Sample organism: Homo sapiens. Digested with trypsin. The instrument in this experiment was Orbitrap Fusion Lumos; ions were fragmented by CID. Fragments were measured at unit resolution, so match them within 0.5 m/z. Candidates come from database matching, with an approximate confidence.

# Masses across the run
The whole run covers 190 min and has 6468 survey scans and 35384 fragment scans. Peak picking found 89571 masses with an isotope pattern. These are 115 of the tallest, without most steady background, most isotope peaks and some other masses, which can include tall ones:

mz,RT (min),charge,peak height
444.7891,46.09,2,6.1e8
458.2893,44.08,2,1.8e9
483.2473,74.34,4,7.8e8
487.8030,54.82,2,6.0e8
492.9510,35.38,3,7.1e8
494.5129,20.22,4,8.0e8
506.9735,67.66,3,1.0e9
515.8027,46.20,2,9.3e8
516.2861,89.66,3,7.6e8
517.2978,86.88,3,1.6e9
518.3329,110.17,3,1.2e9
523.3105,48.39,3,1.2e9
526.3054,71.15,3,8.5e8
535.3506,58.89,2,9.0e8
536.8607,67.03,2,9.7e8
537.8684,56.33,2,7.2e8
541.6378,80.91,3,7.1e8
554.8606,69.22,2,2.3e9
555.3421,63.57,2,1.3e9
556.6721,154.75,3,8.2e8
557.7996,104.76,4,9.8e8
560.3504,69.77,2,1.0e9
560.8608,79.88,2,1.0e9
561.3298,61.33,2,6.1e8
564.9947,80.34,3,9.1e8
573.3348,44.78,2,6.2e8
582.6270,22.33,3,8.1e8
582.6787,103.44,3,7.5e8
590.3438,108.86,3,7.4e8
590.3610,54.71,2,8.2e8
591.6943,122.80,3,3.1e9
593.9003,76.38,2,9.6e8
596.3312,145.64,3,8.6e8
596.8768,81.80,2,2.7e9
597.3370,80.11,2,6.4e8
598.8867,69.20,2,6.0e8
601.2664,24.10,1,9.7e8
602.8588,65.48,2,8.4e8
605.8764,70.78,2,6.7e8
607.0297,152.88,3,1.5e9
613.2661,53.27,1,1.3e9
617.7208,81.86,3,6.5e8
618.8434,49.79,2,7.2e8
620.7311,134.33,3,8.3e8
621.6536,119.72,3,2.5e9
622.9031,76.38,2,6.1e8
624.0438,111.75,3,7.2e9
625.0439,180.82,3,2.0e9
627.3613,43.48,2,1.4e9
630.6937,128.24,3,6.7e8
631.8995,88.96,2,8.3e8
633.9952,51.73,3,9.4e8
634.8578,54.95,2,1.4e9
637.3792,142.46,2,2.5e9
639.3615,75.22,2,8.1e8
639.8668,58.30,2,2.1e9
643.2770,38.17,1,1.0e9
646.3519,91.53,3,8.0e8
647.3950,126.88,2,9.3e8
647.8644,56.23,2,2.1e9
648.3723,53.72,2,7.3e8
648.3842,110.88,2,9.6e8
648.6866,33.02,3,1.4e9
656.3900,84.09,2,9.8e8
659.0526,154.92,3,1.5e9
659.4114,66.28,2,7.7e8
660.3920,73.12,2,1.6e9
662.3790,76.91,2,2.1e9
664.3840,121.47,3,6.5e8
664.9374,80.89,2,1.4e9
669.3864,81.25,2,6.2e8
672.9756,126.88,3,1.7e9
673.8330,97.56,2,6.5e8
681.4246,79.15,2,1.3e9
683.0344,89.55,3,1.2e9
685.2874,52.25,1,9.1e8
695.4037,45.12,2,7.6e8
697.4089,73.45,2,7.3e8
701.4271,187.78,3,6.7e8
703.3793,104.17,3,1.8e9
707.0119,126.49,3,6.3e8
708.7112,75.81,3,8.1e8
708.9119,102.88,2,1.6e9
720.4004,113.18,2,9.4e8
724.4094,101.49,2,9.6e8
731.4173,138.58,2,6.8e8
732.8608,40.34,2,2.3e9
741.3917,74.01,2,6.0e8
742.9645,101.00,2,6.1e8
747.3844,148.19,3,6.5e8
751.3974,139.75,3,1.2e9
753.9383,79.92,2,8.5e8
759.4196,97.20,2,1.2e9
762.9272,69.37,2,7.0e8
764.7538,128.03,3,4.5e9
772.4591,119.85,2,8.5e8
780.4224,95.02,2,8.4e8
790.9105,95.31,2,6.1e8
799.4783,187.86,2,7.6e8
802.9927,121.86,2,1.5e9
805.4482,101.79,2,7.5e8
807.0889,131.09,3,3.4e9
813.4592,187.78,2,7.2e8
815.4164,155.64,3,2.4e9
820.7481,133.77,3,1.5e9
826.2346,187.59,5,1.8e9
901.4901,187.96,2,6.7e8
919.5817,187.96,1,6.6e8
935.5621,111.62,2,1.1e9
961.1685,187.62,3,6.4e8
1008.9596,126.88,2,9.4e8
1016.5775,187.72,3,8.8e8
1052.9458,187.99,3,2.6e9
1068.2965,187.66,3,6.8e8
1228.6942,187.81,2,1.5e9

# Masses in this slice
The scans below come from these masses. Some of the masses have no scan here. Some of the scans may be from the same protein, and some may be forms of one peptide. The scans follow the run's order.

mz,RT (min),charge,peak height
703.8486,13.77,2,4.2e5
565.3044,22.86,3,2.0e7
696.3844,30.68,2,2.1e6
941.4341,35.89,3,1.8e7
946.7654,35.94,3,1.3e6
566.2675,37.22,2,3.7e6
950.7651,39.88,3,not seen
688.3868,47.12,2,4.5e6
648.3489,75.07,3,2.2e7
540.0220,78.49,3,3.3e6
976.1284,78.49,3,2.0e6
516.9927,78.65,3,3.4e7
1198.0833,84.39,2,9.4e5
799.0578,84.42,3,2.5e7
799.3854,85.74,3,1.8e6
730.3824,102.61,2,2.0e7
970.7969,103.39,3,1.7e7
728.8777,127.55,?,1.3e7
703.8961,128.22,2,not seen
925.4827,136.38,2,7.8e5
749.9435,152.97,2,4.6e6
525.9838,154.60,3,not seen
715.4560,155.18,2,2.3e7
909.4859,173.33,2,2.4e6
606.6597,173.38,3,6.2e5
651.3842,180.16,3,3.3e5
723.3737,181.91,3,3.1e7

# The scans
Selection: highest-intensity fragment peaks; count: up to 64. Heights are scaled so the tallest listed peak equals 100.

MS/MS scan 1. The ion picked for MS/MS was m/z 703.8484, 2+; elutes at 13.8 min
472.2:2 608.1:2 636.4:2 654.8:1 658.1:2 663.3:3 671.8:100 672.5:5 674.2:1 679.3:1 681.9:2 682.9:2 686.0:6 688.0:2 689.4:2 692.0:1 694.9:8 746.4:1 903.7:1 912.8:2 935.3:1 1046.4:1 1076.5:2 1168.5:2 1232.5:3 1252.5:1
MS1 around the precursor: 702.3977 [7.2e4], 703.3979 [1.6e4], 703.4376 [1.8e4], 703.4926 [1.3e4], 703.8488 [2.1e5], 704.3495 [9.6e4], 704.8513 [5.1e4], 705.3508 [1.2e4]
Call: [+229.1629]-LENM[+15.9949]NAQADR [high]
Peak identities:
  694.9 p-H2O^2
  1232.5 b9

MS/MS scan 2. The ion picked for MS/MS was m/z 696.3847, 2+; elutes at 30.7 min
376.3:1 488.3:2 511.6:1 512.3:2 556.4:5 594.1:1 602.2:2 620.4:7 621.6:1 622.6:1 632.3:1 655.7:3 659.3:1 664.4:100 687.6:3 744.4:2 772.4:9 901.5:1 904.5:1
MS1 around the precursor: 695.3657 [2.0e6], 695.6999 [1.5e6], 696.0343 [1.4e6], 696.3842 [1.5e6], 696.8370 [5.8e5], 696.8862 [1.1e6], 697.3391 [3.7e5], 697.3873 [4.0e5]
Call: [+229.1629]-EENGIPM[+15.9949]K[+229.1629] [high]
Peak identities:
  376.3 y1
  602.2 b3
  620.4 y3
  659.3 b4
  744.4 a5
  772.4 b5

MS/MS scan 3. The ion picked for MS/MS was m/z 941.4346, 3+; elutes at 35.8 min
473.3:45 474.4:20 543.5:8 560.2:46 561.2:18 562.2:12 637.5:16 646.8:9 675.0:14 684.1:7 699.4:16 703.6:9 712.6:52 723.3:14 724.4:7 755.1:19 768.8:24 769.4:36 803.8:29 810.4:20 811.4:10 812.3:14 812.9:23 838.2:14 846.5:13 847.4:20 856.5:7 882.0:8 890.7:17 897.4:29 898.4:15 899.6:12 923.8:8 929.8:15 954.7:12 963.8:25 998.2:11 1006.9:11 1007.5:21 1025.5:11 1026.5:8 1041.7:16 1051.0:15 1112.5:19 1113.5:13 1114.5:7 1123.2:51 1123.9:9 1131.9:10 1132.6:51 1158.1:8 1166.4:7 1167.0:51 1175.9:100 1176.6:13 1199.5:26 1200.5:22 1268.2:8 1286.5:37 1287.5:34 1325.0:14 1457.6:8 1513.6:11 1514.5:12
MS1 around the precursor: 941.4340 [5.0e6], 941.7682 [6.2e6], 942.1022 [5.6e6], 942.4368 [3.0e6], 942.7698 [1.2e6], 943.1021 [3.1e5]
Call: [+229.1629]-SNMHFTSSSTGGLSSSQSSYSPSNR [very high]
Peak identities:
  473.3 y4
  560.2 y5
  684.1 b11^2
  699.4 b4
  712.6 b12^2
  723.3 y6
  724.4 y6 isotope
  768.8 b13^2
  810.4 y7
  811.4 y7 isotope
  812.3 b14^2
  846.5 b5
  897.4 y8
  898.4 y8 isotope
  1006.9 b18^2
  1025.5 y9
  1026.5 y9 isotope
  1041.7 b19-H2O^2
  1112.5 y10
  1113.5 y10 isotope
  1123.2 b20-H2O^2
  1131.9 b20^2
  1166.4 b21-H2O^2
  1175.9 b21^2
  1199.5 y11
  1200.5 y11 isotope
  1286.5 y12
  1287.5 y12 isotope
  1325.0 b24^2
  1513.6 y15
  1514.5 y15 isotope

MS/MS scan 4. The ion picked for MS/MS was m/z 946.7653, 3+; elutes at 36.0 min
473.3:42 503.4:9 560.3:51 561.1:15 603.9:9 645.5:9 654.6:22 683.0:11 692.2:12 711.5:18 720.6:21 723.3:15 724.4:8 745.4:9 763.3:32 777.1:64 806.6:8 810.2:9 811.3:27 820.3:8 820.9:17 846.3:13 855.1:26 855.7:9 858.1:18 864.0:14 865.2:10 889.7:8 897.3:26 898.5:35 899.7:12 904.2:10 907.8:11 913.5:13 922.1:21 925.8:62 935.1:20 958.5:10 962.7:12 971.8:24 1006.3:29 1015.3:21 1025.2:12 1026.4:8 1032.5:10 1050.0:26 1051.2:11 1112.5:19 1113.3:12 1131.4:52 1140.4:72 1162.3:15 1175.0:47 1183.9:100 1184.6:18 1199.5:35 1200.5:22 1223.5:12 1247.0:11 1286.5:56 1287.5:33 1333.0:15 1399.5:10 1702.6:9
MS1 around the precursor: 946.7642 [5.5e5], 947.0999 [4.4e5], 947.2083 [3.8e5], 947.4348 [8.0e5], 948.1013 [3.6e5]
Against scan 3, this peptide measures about 15.99 Da heavier. Shared peaks include that scan's y4, y5, y6, y7, y8, y10, y11 and y12. Shifted by that mass, divided by the ion's charge: scan 3's b13^2 to 777.1, b18^2 to 1015.3, b20^2 to 1140.4, b21^2 to 1183.9, b24^2 to 1333.0.
Call: [+229.1629]-SNM[+15.9949]HFTSSSTGGLSSSQSSYSPSNR [very high]
Peak identities:
  473.3 y4
  560.3 y5
  561.1 y5 isotope
  711.5 b12-H2O^2
  723.3 y6
  724.4 y6 isotope
  777.1 b13^2
  810.2 y7
  811.3 b14-H2O^2
  820.9 b14^2
  855.1 b15-H2O^2
  864.0 b15^2
  897.3 y8
  898.5 b16-H2O^2
  907.8 b16^2
  971.8 b17^2
  1015.3 b18^2
  1112.5 y10
  1113.3 y10 isotope
  1131.4 y22^2 or b20-H2O^2
  1140.4 b20^2
  1175.0 b21-H2O^2 or b21-NH3^2
  1183.9 b21^2
  1199.5 y11
  1200.5 y11 isotope
  1223.5 b22-NH3^2 or b22-H2O^2
  1286.5 y12
  1287.5 y12 isotope
  1333.0 b24^2
  1399.5 y13

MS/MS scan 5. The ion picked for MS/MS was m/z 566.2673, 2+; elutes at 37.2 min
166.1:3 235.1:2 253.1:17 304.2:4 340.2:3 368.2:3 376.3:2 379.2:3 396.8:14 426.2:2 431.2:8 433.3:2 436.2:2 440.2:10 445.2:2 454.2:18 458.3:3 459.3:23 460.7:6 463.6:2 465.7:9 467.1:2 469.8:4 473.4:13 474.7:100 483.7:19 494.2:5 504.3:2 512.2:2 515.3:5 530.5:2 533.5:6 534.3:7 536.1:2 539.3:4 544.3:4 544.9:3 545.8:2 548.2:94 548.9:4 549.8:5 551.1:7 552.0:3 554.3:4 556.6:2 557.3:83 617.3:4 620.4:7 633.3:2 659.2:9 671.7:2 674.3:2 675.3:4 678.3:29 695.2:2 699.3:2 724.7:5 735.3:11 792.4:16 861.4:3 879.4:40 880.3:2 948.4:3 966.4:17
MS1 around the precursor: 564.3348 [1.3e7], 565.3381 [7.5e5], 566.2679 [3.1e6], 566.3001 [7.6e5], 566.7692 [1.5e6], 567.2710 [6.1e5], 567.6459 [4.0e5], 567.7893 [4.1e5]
Call: [+229.1629]-GGGGGYGGSSF [very high]
Peak identities:
  166.1 y1
  253.1 y2
  340.2 y3
  379.2 y4-H2O
  436.2 y5-H2O
  440.2 b4-H2O
  454.2 y5
  458.3 b4
  515.3 b5
  557.3 p-H2O^2
  617.3 y6
  678.3 b6
  735.3 b7
  792.4 b8
  861.4 b9-H2O
  879.4 b9
  880.3 b9 isotope
  948.4 b10-H2O
  966.4 b10

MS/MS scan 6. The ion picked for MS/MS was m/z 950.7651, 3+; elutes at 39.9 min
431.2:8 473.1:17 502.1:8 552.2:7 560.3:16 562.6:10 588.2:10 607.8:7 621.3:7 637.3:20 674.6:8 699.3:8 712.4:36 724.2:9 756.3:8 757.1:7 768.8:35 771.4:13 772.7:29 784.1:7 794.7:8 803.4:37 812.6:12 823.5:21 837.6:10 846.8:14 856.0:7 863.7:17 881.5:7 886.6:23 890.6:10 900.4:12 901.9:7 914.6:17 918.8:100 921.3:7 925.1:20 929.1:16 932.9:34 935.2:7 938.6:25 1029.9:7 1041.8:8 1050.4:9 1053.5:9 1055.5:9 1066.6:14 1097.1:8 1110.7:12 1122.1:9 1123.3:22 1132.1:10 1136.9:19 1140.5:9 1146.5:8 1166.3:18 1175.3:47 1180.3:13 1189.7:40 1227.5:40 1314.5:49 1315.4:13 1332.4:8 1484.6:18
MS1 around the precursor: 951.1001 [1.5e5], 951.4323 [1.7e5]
Compared with scan 3, the neutral mass is about 27.99 Da heavier. Recurring here: that scan's b4, b12^2, b13^2, b14^2, b20^2 and y4. Shifted by that mass, divided by the ion's charge: scan 3's b21^2 to 1189.7, y5 to 588.2, y10 to 1140.5, y11 to 1227.5, y12 to 1314.5.
Call: [+229.1629]-SNMHFTSSSTGGLSSSQSSYS[+27.9949]PSNR [low] or [+229.1629]-SNMHFTSSSTGGLSSSQS[+27.9949]SYSPSNR [very low] or [+229.1629]-SNMHFTSSSTGGLSSSQSS[+27.9949]YSPSNR [very low] or [+229.1629]-SNMHFTSSSTGGLSSSQSSYSPS[+27.9949]NR [very low]
These differ only in where the modification sits.
Peak identities (best match):
  431.2 b2
  473.1 y4
  588.2 y5
  699.3 b4
  712.4 b12^2
  768.8 b13^2
  771.4 y15^2
  803.4 b14-H2O^2
  812.6 b14^2
  856.0 b15^2
  1050.4 b19^2
  1132.1 b20^2
  1140.5 y10
  1189.7 b21^2
  1227.5 y11
  1314.5 y12
  1315.4 y12 isotope
  1484.6 y14

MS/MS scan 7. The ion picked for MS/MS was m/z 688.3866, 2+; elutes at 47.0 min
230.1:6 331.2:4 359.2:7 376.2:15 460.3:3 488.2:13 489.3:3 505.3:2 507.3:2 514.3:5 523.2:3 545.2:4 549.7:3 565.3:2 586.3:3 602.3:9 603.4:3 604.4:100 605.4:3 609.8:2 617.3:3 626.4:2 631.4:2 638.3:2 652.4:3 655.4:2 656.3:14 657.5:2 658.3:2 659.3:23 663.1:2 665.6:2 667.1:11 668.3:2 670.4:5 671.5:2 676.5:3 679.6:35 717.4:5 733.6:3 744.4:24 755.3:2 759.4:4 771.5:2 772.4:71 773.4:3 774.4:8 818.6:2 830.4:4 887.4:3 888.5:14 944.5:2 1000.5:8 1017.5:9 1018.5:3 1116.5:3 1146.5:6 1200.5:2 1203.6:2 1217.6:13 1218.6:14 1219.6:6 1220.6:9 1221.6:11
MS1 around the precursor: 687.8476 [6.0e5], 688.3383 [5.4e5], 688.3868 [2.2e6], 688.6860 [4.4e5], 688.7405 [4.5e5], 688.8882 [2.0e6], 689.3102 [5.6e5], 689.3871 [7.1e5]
Against scan 2, the neutral mass is about 16.00 Da lighter. Recurring here: scan 2's b3, b4, b5 and y1. Shifted by that mass: scan 2's y3 to 604.4.
Call: [+229.1629]-EENGIPMK[+229.1629] [very high]
Peak identities:
  331.2 a1
  376.2 y1
  460.3 a2
  488.2 b2
  507.3 y2
  586.3 y3-H2O
  602.3 b3
  603.4 b3 isotope
  604.4 y3
  605.4 y3 isotope
  631.4 a4
  659.3 b4
  679.6 p-H2O^2
  717.4 y4
  744.4 a5
  772.4 b5
  773.4 b5 isotope
  774.4 y5
  888.5 y6
  1000.5 b7
  1017.5 y7
  1018.5 y7 isotope

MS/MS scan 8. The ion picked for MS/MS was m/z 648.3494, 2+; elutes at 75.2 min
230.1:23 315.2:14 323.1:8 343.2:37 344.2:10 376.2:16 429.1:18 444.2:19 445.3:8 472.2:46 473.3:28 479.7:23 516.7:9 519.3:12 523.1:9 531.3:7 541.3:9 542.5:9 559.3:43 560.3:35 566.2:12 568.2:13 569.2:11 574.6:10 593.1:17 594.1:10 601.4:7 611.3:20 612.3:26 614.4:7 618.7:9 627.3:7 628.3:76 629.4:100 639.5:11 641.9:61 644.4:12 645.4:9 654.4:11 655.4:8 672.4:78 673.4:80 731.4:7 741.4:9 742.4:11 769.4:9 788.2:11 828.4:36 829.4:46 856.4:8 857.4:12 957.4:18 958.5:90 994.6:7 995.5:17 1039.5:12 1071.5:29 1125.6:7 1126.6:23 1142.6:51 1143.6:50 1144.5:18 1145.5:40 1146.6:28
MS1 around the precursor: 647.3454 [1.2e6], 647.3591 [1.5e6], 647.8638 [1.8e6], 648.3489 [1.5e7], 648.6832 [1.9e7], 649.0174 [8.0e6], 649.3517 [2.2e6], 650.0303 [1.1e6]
Call: unknown

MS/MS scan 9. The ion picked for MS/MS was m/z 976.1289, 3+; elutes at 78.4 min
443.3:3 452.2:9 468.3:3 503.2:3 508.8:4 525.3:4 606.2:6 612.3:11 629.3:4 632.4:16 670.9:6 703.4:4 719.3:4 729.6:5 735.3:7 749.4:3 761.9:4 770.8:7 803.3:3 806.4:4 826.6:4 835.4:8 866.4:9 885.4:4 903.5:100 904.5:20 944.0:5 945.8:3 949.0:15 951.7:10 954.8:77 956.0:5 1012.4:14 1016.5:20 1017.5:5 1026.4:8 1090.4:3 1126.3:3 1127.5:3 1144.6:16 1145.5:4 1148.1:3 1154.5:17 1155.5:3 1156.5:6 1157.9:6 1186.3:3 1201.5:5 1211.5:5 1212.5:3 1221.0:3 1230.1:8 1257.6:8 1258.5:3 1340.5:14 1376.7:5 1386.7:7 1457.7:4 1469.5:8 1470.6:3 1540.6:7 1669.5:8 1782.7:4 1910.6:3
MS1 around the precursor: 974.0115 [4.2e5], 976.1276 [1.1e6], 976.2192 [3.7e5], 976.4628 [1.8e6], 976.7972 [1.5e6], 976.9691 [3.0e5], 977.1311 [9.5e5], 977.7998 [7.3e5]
Call: [+229.1629]-C[+57.0215]LESM[+15.9949]C[+57.0215]QGEEAELQLPGHSGPPVR [very high]
Peak identities:
  452.2 y9^2
  468.3 y4
  503.2 b2
  508.8 y10^2
  525.3 y5
  612.3 y6
  629.3 y12^2
  632.4 b3
  719.3 b4
  729.6 y14^2
  749.4 y7
  806.4 y8
  835.4 b12^2
  866.4 b5
  885.4 y9-H2O
  903.5 y9
  904.5 y9 isotope
  1012.4 b15^2
  1016.5 y10
  1017.5 y10 isotope
  1026.4 b6
  1127.5 y11-NH3
  1144.6 y11
  1145.5 y11 isotope
  1148.1 y21^2
  1154.5 b7
  1155.5 b7 isotope
  1201.5 b19^2
  1211.5 b8
  1221.0 b20-H2O^2
  1230.1 b20^2
  1257.6 y12
  1258.5 y12 isotope
  1340.5 b9
  1376.7 b23^2
  1386.7 y13
  1457.7 y14
  1469.5 b10
  1470.6 b10 isotope
  1540.6 b11
  1669.5 b12
  1782.7 b13

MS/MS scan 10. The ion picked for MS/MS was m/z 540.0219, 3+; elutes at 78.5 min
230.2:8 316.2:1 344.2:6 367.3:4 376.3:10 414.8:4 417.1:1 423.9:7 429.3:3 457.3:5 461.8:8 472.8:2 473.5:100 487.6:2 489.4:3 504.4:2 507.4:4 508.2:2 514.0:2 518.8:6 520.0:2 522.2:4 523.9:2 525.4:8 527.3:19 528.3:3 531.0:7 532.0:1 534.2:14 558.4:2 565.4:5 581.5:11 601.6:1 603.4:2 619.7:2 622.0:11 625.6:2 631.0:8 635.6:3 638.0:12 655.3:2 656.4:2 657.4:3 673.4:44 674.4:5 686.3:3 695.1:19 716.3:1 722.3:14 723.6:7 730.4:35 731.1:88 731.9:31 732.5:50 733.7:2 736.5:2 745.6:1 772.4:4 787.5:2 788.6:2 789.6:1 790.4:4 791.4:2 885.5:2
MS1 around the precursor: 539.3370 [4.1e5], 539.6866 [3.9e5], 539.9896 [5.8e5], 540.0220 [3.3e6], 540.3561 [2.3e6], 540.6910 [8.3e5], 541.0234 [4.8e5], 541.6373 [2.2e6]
Call: [+229.1629]-NLTDVIK[+229.1629]K[+229.1629] [very high]
Peak identities:
  344.2 b1
  367.3 y2^2
  376.3 y1
  423.9 y3^2
  429.3 a2
  457.3 b2
  473.5 y4^2
  531.0 y5^2
  534.2 p-H2O^3
  558.4 b3
  581.5 y6^2
  622.0 b7^2
  638.0 y7^2
  673.4 b4
  674.4 b4 isotope
  772.4 b5

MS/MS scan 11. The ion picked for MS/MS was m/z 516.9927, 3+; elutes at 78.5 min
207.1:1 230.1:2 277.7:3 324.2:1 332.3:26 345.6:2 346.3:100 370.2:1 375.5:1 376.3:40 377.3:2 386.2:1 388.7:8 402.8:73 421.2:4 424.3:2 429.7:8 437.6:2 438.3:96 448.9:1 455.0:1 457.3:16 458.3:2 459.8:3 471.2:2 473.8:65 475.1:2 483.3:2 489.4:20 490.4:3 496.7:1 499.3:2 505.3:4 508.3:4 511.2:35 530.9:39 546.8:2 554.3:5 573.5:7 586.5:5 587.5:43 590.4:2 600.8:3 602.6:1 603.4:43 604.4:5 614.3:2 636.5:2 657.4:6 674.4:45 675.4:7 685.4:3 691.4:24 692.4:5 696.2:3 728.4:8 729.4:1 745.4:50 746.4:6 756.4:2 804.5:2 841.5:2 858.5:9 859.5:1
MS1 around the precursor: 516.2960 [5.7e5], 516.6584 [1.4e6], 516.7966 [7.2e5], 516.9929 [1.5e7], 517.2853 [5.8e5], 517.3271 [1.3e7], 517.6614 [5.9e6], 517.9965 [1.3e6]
Call: [+229.1629]-NIPHLAANLK[+229.1629] [very high]
Peak identities:
  346.3 b4^2
  376.3 y1
  377.3 y1 isotope
  402.8 b5^2 or y9^3
  438.3 b6^2
  457.3 b2
  458.3 b2 isotope
  473.8 b7^2
  489.4 y2
  490.4 y2 isotope
  511.2 p-H2O^3
  530.9 b8^2
  554.3 b3
  587.5 b9^2
  603.4 y3
  604.4 y3 isotope
  657.4 y4-NH3
  674.4 y4
  675.4 y4 isotope
  691.4 b4
  692.4 b4 isotope
  728.4 y5-NH3
  729.4 y5-NH3 isotope
  745.4 y5
  746.4 y5 isotope
  804.5 b5
  858.5 y6
  859.5 y6 isotope

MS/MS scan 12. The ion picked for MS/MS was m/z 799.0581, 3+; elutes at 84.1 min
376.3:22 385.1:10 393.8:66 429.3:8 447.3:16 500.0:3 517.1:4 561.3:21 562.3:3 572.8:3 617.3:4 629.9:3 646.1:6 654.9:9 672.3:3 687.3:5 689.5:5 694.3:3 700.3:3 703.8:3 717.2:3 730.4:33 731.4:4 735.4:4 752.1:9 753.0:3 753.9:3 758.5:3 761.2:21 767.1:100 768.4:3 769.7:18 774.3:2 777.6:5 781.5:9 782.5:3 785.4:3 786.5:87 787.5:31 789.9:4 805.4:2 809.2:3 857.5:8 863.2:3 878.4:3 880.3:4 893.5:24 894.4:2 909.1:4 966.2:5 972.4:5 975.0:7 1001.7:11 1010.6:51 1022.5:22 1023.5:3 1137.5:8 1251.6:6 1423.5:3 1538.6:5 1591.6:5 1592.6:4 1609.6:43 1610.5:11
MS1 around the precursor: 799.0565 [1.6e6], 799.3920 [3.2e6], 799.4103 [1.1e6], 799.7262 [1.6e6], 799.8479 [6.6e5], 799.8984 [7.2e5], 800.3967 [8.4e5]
Call: [+229.1629]-WSNIYEDNGDDAPQNAK[+229.1629] [very high]
Peak identities:
  376.3 y1
  393.8 y5^2
  447.3 y2
  561.3 y3
  562.3 y3 isotope
  572.8 y9^2
  617.3 b3
  629.9 y10^2
  654.9 b9^2
  687.3 y11^2
  689.5 y4
  730.4 b4
  731.4 b4 isotope
  752.1 y12^2
  761.2 b11-H2O^2
  768.4 y5-H2O
  769.7 b11^2
  786.5 y5
  787.5 y5 isotope
  805.4 b12^2
  857.5 y6
  893.5 b5
  894.4 b5 isotope
  909.1 b14-H2O^2
  972.4 y7
  975.0 b15^2
  1001.7 b16-H2O^2
  1010.6 b16^2
  1022.5 b6
  1023.5 b6 isotope
  1137.5 b7
  1251.6 b8
  1423.5 b10
  1538.6 b11
  1609.6 b12
  1610.5 b12 isotope

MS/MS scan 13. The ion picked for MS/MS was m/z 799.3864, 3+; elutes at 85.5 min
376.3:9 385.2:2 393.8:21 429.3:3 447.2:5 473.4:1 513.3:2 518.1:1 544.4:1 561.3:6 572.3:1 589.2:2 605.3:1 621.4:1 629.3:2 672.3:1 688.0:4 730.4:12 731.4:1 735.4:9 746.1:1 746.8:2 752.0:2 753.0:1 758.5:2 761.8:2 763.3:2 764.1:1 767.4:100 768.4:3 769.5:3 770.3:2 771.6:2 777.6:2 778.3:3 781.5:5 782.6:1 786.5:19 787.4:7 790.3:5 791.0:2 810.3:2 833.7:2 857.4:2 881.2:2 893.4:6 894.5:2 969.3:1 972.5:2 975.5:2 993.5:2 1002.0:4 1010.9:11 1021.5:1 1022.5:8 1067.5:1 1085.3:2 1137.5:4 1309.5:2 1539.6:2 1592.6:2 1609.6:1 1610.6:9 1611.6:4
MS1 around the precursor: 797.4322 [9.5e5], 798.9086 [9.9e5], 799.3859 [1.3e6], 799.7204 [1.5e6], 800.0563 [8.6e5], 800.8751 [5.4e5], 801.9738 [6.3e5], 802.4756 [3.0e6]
Compared with scan 12, the neutral mass is about 0.98 Da heavier. The peaks in common include that scan's b6, b7, b16^2, y1, y2, y3, y5 and y5^2.
Call: [+229.1629]-WSNIYEDN[+0.9840]GDDAPQNAK[+229.1629] [high]
Peak identities:
  376.3 y1
  393.8 y5^2
  447.2 y2
  561.3 y3
  688.0 y11^2
  730.4 b4
  731.4 b4 isotope
  786.5 y5
  787.4 y5 isotope
  893.4 b5
  894.5 b5 isotope
  1002.0 b16-H2O^2
  1010.9 b16^2
  1022.5 b6
  1137.5 b7
  1309.5 b9
  1539.6 b11
  1610.6 b12
  1611.6 b12 isotope

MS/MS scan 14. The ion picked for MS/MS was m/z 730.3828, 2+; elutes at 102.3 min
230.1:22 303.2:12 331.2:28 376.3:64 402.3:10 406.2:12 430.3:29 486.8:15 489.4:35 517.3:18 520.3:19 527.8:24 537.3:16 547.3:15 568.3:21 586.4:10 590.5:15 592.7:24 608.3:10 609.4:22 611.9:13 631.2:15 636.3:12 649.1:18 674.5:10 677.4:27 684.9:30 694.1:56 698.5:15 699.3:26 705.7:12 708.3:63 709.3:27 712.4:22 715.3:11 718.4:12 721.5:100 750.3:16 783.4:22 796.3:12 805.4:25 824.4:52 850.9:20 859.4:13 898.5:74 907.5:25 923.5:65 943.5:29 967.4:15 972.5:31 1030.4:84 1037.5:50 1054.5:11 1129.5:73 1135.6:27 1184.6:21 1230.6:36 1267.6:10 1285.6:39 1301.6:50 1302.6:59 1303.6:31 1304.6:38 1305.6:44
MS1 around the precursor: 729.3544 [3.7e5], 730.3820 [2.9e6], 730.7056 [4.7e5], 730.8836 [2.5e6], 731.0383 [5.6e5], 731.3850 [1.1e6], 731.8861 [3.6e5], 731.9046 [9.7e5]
Call: [+229.1629]-TVSC[+57.0215]FVNFTR [very high]
Peak identities:
  303.2 a1
  331.2 b1
  402.3 a2
  406.2 y3-NH3
  430.3 b2
  489.4 a3
  517.3 b3
  520.3 y4-NH3
  537.3 y4
  636.3 y5
  677.4 b4
  721.5 p-H2O^2
  783.4 y6
  796.3 a5
  824.4 b5
  923.5 b6
  943.5 y7
  1030.4 y8
  1037.5 b7
  1129.5 y9
  1184.6 b8
  1267.6 b9-H2O
  1285.6 b9

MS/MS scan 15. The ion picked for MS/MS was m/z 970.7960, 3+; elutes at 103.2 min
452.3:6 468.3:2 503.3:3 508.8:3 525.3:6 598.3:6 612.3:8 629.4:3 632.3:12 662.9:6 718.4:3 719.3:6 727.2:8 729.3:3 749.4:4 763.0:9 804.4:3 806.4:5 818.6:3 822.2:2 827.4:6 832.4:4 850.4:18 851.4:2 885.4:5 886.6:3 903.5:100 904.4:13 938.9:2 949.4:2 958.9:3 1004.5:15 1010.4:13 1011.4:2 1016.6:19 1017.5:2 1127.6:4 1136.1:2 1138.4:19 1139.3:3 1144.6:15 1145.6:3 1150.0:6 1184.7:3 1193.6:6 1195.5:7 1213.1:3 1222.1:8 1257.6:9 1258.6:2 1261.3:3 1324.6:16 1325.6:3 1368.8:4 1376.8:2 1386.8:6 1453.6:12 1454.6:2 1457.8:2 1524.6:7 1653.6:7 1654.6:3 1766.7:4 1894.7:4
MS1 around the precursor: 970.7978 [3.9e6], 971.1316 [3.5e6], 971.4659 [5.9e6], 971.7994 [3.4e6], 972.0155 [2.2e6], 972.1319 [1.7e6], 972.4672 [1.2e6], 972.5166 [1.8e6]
Against scan 9, this peptide measures about 16.00 Da lighter. Recurring here: scan 9's y10, y10^2, y11, y12, y12^2, y13, y14 and y14^2. Shifted by that mass: scan 9's b5 to 850.4, b6 to 1010.4, b7 to 1138.4, b8 to 1195.5, b9 to 1324.6.
Call: [+229.1629]-C[+57.0215]LESMC[+57.0215]QGEEAELQLPGHSGPPVR [very high]
Peak identities:
  452.3 y9^2
  468.3 y4
  503.3 b2
  508.8 y10^2
  525.3 y5
  612.3 y6
  629.4 y12^2
  632.3 b3
  719.3 b4
  729.3 y14^2
  749.4 y7
  763.0 b11^2
  806.4 y8
  827.4 b12^2
  832.4 b5-H2O
  850.4 b5
  851.4 b5 isotope
  885.4 y9-H2O
  886.6 y9-H2O isotope
  903.5 y9
  904.4 y9 isotope
  938.9 b14-H2O^2
  1004.5 b15^2
  1010.4 b6
  1011.4 b6 isotope
  1016.6 y10
  1017.5 y10 isotope
  1127.6 y11-NH3
  1138.4 b7
  1139.3 b7 isotope
  1144.6 y11
  1145.6 y11 isotope
  1150.0 b18^2
  1184.7 b19-H2O^2
  1193.6 b19^2
  1195.5 b8
  1213.1 b20-H2O^2
  1222.1 b20^2
  1257.6 y12
  1258.6 y12 isotope
  1261.3 y23^2
  1324.6 b9
  1325.6 b9 isotope
  1386.8 y13
  1453.6 b10
  1454.6 b10 isotope
  1457.8 y14
  1524.6 b11
  1653.6 b12
  1654.6 b12 isotope
  1766.7 b13
  1894.7 b14

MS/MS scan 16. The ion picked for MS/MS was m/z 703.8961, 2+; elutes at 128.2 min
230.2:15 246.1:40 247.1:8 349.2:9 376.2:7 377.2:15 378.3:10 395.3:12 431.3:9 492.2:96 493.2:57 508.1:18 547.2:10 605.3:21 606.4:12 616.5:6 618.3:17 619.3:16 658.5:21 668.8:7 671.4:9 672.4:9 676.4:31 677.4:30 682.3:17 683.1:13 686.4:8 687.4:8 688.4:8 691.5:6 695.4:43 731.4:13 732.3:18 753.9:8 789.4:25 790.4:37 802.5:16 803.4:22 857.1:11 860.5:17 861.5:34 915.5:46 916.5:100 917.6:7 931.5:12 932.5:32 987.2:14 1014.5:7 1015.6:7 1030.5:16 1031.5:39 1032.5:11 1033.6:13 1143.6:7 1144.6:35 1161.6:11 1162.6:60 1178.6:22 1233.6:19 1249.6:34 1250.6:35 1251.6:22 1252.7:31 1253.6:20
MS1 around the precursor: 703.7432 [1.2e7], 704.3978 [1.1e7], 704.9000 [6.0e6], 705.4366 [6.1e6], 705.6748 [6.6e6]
Call: [+229.1629]-FDLALAATEAR [very high]
Peak identities:
  246.1 y2
  349.2 a1
  377.2 b1
  492.2 b2
  547.2 y5
  605.3 b3
  618.3 y6
  658.5 b4-H2O
  676.4 b4
  731.4 y7
  789.4 b5
  802.5 y8
  860.5 b6
  915.5 y9
  931.5 b7
  1014.5 b8-H2O
  1015.6 b8-NH3
  1030.5 y10
  1143.6 b9-H2O
  1161.6 b9

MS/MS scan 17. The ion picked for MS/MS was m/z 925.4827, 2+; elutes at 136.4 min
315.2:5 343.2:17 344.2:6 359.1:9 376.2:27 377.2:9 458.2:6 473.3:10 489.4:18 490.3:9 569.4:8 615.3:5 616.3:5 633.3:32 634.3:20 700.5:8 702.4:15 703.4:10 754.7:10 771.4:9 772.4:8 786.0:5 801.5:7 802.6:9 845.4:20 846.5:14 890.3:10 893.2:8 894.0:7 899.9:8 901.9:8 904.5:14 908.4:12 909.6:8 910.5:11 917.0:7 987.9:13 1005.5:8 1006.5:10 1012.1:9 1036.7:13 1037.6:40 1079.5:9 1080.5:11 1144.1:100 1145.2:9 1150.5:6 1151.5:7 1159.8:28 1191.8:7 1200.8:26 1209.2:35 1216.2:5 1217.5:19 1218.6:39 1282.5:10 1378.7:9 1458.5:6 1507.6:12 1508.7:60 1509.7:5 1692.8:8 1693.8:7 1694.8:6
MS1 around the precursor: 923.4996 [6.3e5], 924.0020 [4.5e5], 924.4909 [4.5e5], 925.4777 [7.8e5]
Call: [+229.1629]-LPEMAFSPDC[+57.0215]PK[+229.1629] [very high]
Peak identities:
  315.2 a1
  343.2 b1
  359.1 y1-NH3
  376.2 y1
  377.2 y1 isotope
  473.3 y2
  569.4 b3
  615.3 y3-H2O
  633.3 y3
  700.5 b4
  771.4 b5
  845.4 y5
  846.5 y5 isotope
  1005.5 b7
  1079.5 y7
  1150.5 y8
  1217.5 b9
  1507.6 y11

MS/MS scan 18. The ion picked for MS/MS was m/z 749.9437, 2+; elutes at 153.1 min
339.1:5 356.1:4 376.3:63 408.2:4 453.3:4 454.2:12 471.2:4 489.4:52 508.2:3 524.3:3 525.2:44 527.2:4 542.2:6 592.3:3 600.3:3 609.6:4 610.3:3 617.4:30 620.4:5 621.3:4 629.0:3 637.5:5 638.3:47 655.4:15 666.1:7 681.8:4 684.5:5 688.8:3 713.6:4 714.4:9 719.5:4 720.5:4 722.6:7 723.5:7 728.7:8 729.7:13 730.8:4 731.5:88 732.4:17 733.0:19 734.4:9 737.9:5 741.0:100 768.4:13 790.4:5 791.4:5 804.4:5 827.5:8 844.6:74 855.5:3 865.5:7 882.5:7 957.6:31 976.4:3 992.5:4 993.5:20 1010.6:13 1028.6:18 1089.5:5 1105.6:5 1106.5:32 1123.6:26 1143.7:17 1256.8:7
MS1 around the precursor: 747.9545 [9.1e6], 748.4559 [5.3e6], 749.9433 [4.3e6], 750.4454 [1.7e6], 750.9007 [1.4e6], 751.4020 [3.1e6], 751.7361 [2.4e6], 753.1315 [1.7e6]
Call: QNLDALLNQLK[+229.1629] [very high]
Peak identities:
  339.1 b3-NH3
  356.1 b3
  376.3 y1
  453.3 b4-H2O
  454.2 b4-NH3
  471.2 b4
  489.4 y2
  524.3 b5-H2O
  525.2 b5-NH3
  542.2 b5
  600.3 y3-NH3
  617.4 y3
  629.0 y9^2
  637.5 b6-H2O
  638.3 b6-NH3
  655.4 b6
  714.4 y4-NH3
  731.5 y4
  732.4 y4 isotope
  741.0 p-H2O^2
  768.4 b7
  827.5 y5-NH3
  844.6 y5
  865.5 b8-NH3
  882.5 b8
  957.6 y6
  992.5 b9-H2O
  993.5 b9-NH3
  1010.6 b9
  1028.6 y7
  1105.6 b10-H2O
  1106.5 b10-NH3
  1123.6 b10
  1143.7 y8
  1256.8 y9

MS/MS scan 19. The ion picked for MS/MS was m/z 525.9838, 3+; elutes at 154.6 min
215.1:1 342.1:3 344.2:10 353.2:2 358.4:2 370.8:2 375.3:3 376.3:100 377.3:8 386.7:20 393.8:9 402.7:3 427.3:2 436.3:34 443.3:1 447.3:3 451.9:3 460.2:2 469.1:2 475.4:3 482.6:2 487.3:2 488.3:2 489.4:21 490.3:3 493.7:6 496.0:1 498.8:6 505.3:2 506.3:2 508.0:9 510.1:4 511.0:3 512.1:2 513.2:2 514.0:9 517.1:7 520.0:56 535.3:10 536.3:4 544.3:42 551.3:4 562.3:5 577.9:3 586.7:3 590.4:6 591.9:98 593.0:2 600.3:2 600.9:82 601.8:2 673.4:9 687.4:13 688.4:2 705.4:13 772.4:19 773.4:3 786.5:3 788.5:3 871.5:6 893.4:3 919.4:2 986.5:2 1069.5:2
Call: [+229.1629]-GSLADVVDTLK[+229.1629] [very high]
Peak identities:
  376.3 y1
  377.3 y1 isotope
  386.7 b6^2
  393.8 y5-H2O^2
  402.7 y5^2
  436.3 b7^2
  487.3 b3
  489.4 y2
  490.3 y2 isotope
  493.7 b8^2
  510.1 y7^2
  520.0 p-H2O^3
  535.3 b9-H2O^2
  544.3 b9^2
  590.4 y3
  591.9 b10-H2O^2
  600.9 b10^2
  673.4 b5
  687.4 y4-H2O
  705.4 y4
  772.4 b6
  773.4 b6 isotope
  786.5 y5-H2O
  871.5 b7
  986.5 b8

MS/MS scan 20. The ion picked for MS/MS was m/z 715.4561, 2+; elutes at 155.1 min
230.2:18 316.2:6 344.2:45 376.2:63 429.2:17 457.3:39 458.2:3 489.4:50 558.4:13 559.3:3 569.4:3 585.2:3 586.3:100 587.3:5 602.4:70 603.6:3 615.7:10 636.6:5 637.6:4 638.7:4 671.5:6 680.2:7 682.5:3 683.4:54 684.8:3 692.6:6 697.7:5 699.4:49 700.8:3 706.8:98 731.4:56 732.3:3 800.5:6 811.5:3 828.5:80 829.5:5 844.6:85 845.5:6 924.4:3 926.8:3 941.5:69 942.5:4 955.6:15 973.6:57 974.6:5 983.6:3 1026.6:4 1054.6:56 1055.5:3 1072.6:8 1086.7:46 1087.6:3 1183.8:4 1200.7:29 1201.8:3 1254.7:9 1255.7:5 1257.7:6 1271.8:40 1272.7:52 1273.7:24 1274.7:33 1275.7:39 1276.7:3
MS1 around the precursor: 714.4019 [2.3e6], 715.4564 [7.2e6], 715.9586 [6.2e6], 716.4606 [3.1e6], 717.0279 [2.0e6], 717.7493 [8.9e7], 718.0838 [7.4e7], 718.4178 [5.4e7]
Call: [+229.1629]-NLEIELLK[+229.1629] [very high]
Peak identities:
  316.2 a1
  344.2 b1
  376.2 y1
  429.2 a2
  457.3 b2
  458.2 b2 isotope
  489.4 y2
  558.4 a3
  569.4 b3-NH3
  586.3 b3
  587.3 b3 isotope
  602.4 y3
  603.6 y3 isotope
  671.5 a4
  682.5 b4-NH3
  699.4 b4
  706.8 p-H2O^2
  731.4 y4
  732.3 y4 isotope
  800.5 a5
  811.5 b5-NH3
  828.5 b5
  829.5 b5 isotope
  844.6 y5
  845.5 y5 isotope
  941.5 b6
  942.5 b6 isotope
  955.6 y6-H2O
  973.6 y6
  974.6 y6 isotope
  1026.6 a7
  1054.6 b7
  1055.5 b7 isotope
  1086.7 y7
  1087.6 y7 isotope

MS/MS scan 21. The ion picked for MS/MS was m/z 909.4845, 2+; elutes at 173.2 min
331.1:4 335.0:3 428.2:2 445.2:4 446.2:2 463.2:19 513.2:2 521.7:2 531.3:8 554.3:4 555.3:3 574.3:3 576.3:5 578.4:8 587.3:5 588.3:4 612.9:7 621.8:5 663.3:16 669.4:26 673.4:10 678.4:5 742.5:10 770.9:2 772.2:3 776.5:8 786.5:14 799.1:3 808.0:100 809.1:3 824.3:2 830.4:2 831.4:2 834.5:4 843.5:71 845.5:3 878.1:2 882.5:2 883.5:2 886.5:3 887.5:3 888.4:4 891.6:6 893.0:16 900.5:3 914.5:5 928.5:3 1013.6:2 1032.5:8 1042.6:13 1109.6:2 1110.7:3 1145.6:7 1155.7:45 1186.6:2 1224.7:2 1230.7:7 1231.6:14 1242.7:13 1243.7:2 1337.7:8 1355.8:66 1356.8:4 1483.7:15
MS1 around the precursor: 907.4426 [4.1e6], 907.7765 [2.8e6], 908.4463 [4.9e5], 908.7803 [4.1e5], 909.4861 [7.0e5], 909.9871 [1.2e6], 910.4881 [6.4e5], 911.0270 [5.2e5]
Call: [+229.1629]-QTDVLQQLSIQMAN [very high]
Peak identities:
  335.0 y3
  445.2 y4-H2O
  463.2 y4
  574.3 b3
  576.3 y5
  663.3 y6
  673.4 b4
  776.5 y7
  786.5 b5
  900.5 p-H2O^2
  914.5 b6
  1032.5 y9
  1042.6 b7
  1145.6 y10
  1155.7 b8
  1224.7 b9-H2O
  1242.7 b9
  1243.7 b9 isotope
  1337.7 b10-H2O
  1355.8 b10
  1356.8 b10 isotope
  1483.7 b11

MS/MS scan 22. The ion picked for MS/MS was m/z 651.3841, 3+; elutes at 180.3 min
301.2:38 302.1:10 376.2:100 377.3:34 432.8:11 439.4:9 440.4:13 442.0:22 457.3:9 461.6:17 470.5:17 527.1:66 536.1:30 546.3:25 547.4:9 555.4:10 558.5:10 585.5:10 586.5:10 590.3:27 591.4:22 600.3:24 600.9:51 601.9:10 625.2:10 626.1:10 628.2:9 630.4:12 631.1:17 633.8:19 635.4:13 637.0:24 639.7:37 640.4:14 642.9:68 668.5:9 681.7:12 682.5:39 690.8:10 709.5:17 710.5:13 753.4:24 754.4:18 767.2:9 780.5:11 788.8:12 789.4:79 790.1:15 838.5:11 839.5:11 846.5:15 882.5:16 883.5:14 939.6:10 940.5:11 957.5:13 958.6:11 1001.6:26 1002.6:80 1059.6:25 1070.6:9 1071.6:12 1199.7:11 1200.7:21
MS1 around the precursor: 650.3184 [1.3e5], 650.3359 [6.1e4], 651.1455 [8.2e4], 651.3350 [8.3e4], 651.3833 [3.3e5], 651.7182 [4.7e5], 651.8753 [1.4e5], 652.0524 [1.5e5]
Call: no reliable match

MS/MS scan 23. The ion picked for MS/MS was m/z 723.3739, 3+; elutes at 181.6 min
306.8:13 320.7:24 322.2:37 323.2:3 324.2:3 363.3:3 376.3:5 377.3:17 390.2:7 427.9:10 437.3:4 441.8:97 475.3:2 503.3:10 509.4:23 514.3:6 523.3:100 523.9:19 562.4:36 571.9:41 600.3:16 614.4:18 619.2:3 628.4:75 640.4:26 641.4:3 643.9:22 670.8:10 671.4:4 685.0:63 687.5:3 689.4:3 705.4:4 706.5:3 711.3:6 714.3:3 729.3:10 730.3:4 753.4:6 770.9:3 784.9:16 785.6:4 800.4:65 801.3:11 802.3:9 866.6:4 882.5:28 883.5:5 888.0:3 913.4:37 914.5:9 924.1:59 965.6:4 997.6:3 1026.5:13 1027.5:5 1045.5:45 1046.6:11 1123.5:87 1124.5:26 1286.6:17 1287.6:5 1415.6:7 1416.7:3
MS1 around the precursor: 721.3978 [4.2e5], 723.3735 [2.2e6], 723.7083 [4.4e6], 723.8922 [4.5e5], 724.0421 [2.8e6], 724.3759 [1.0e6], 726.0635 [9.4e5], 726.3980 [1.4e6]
Call: [+229.1629]-C[+57.0215]IHLEYPLLAEYDFR [very high]
Peak identities:
  320.7 b3^2
  322.2 y2
  377.3 b4^2
  390.2 b1
  437.3 y3
  441.8 b5^2
  475.3 a2
  503.3 b2
  523.3 b6^2
  562.4 y9^2
  571.9 b7^2
  600.3 y4
  628.4 b8^2
  640.4 b3
  641.4 b3 isotope
  643.9 y10^2
  685.0 b9^2
  729.3 y5
  730.3 y5 isotope
  753.4 b4
  784.9 b11^2
  800.4 y6
  801.3 y6 isotope
  866.6 b12^2
  882.5 b5
  883.5 b5 isotope
  913.4 y7
  914.5 y7 isotope
  924.1 b13^2
  997.6 b14^2
  1026.5 y8
  1045.5 b6
  1046.6 b6 isotope
  1123.5 y9
  1124.5 y9 isotope
  1286.6 y10
  1287.6 y10 isotope
  1415.6 y11
  1416.7 y11 isotope

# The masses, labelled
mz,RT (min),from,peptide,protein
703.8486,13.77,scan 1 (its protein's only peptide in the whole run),[+229.1629]-LENM[+15.9949]NAQADR,TSPYL5 (rests on one peptide)
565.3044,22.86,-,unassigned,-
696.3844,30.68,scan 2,[+229.1629]-EENGIPM[+15.9949]K[+229.1629],PPA2
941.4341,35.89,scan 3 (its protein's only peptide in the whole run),[+229.1629]-SNMHFTSSSTGGLSSSQSSYSPSNR,KCMF1 (rests on one peptide)
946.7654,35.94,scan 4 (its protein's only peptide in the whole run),[+229.1629]-SNM[+15.9949]HFTSSSTGGLSSSQSSYSPSNR,KCMF1 (rests on one peptide)
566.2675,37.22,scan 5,[+229.1629]-GGGGGYGGSSF,HNRNPA0
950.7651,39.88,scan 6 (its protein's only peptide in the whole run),[+229.1629]-SNMHFTSSSTGGLSSSQSSYS[+27.9949]PSNR (site uncertain),KCMF1 (rests on one peptide)
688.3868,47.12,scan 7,[+229.1629]-EENGIPMK[+229.1629],PPA2
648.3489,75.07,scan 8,unassigned,-
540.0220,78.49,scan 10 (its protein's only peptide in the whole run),[+229.1629]-NLTDVIK[+229.1629]K[+229.1629],TDRD7 (rests on one peptide)
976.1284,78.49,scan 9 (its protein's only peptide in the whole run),[+229.1629]-C[+57.0215]LESM[+15.9949]C[+57.0215]QGEEAELQLPGHSGPPVR,FKBPL (rests on one peptide)
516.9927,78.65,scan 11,[+229.1629]-NIPHLAANLK[+229.1629],HAUS2
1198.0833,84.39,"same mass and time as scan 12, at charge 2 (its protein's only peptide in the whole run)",[+229.1629]-WSNIYEDNGDDAPQNAK[+229.1629],C1orf52 (rests on one peptide)
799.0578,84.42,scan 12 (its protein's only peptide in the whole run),[+229.1629]-WSNIYEDNGDDAPQNAK[+229.1629],C1orf52 (rests on one peptide)
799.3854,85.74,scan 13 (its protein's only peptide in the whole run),[+229.1629]-WSNIYEDN[+0.9840]GDDAPQNAK[+229.1629],C1orf52 (rests on one peptide)
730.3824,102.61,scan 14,[+229.1629]-TVSC[+57.0215]FVNFTR,HAUS2
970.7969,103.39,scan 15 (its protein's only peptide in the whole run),[+229.1629]-C[+57.0215]LESMC[+57.0215]QGEEAELQLPGHSGPPVR,FKBPL (rests on one peptide)
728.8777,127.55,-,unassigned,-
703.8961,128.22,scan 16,[+229.1629]-FDLALAATEAR,CTR9
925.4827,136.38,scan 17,[+229.1629]-LPEMAFSPDC[+57.0215]PK[+229.1629],ATG7
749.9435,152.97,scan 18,QNLDALLNQLK[+229.1629],DYNC1H1
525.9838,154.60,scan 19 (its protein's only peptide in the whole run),[+229.1629]-GSLADVVDTLK[+229.1629],SOX5 (or a close relative) (rests on one peptide)
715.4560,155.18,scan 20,[+229.1629]-NLEIELLK[+229.1629],HAUS2
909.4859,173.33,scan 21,[+229.1629]-QTDVLQQLSIQMAN,DYNC1H1
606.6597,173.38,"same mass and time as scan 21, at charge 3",[+229.1629]-QTDVLQQLSIQMAN,DYNC1H1
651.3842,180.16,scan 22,unassigned,-
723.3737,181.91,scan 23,[+229.1629]-C[+57.0215]IHLEYPLLAEYDFR,ERCC3

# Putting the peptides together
- Scans 11, 14 and 20: 3 peptides of HAUS augmin-like complex subunit 2 (HAUS2, Q9NVX0). These scans cover residues 40-49, 64-71 and 155-164 of its 235 residues.
- Scans 18 and 21: 2 peptides of Cytoplasmic dynein 1 heavy chain 1 (DYNC1H1, Q14204). These scans cover residues 1361-1371 and 1850-1863 of its 4646 residues.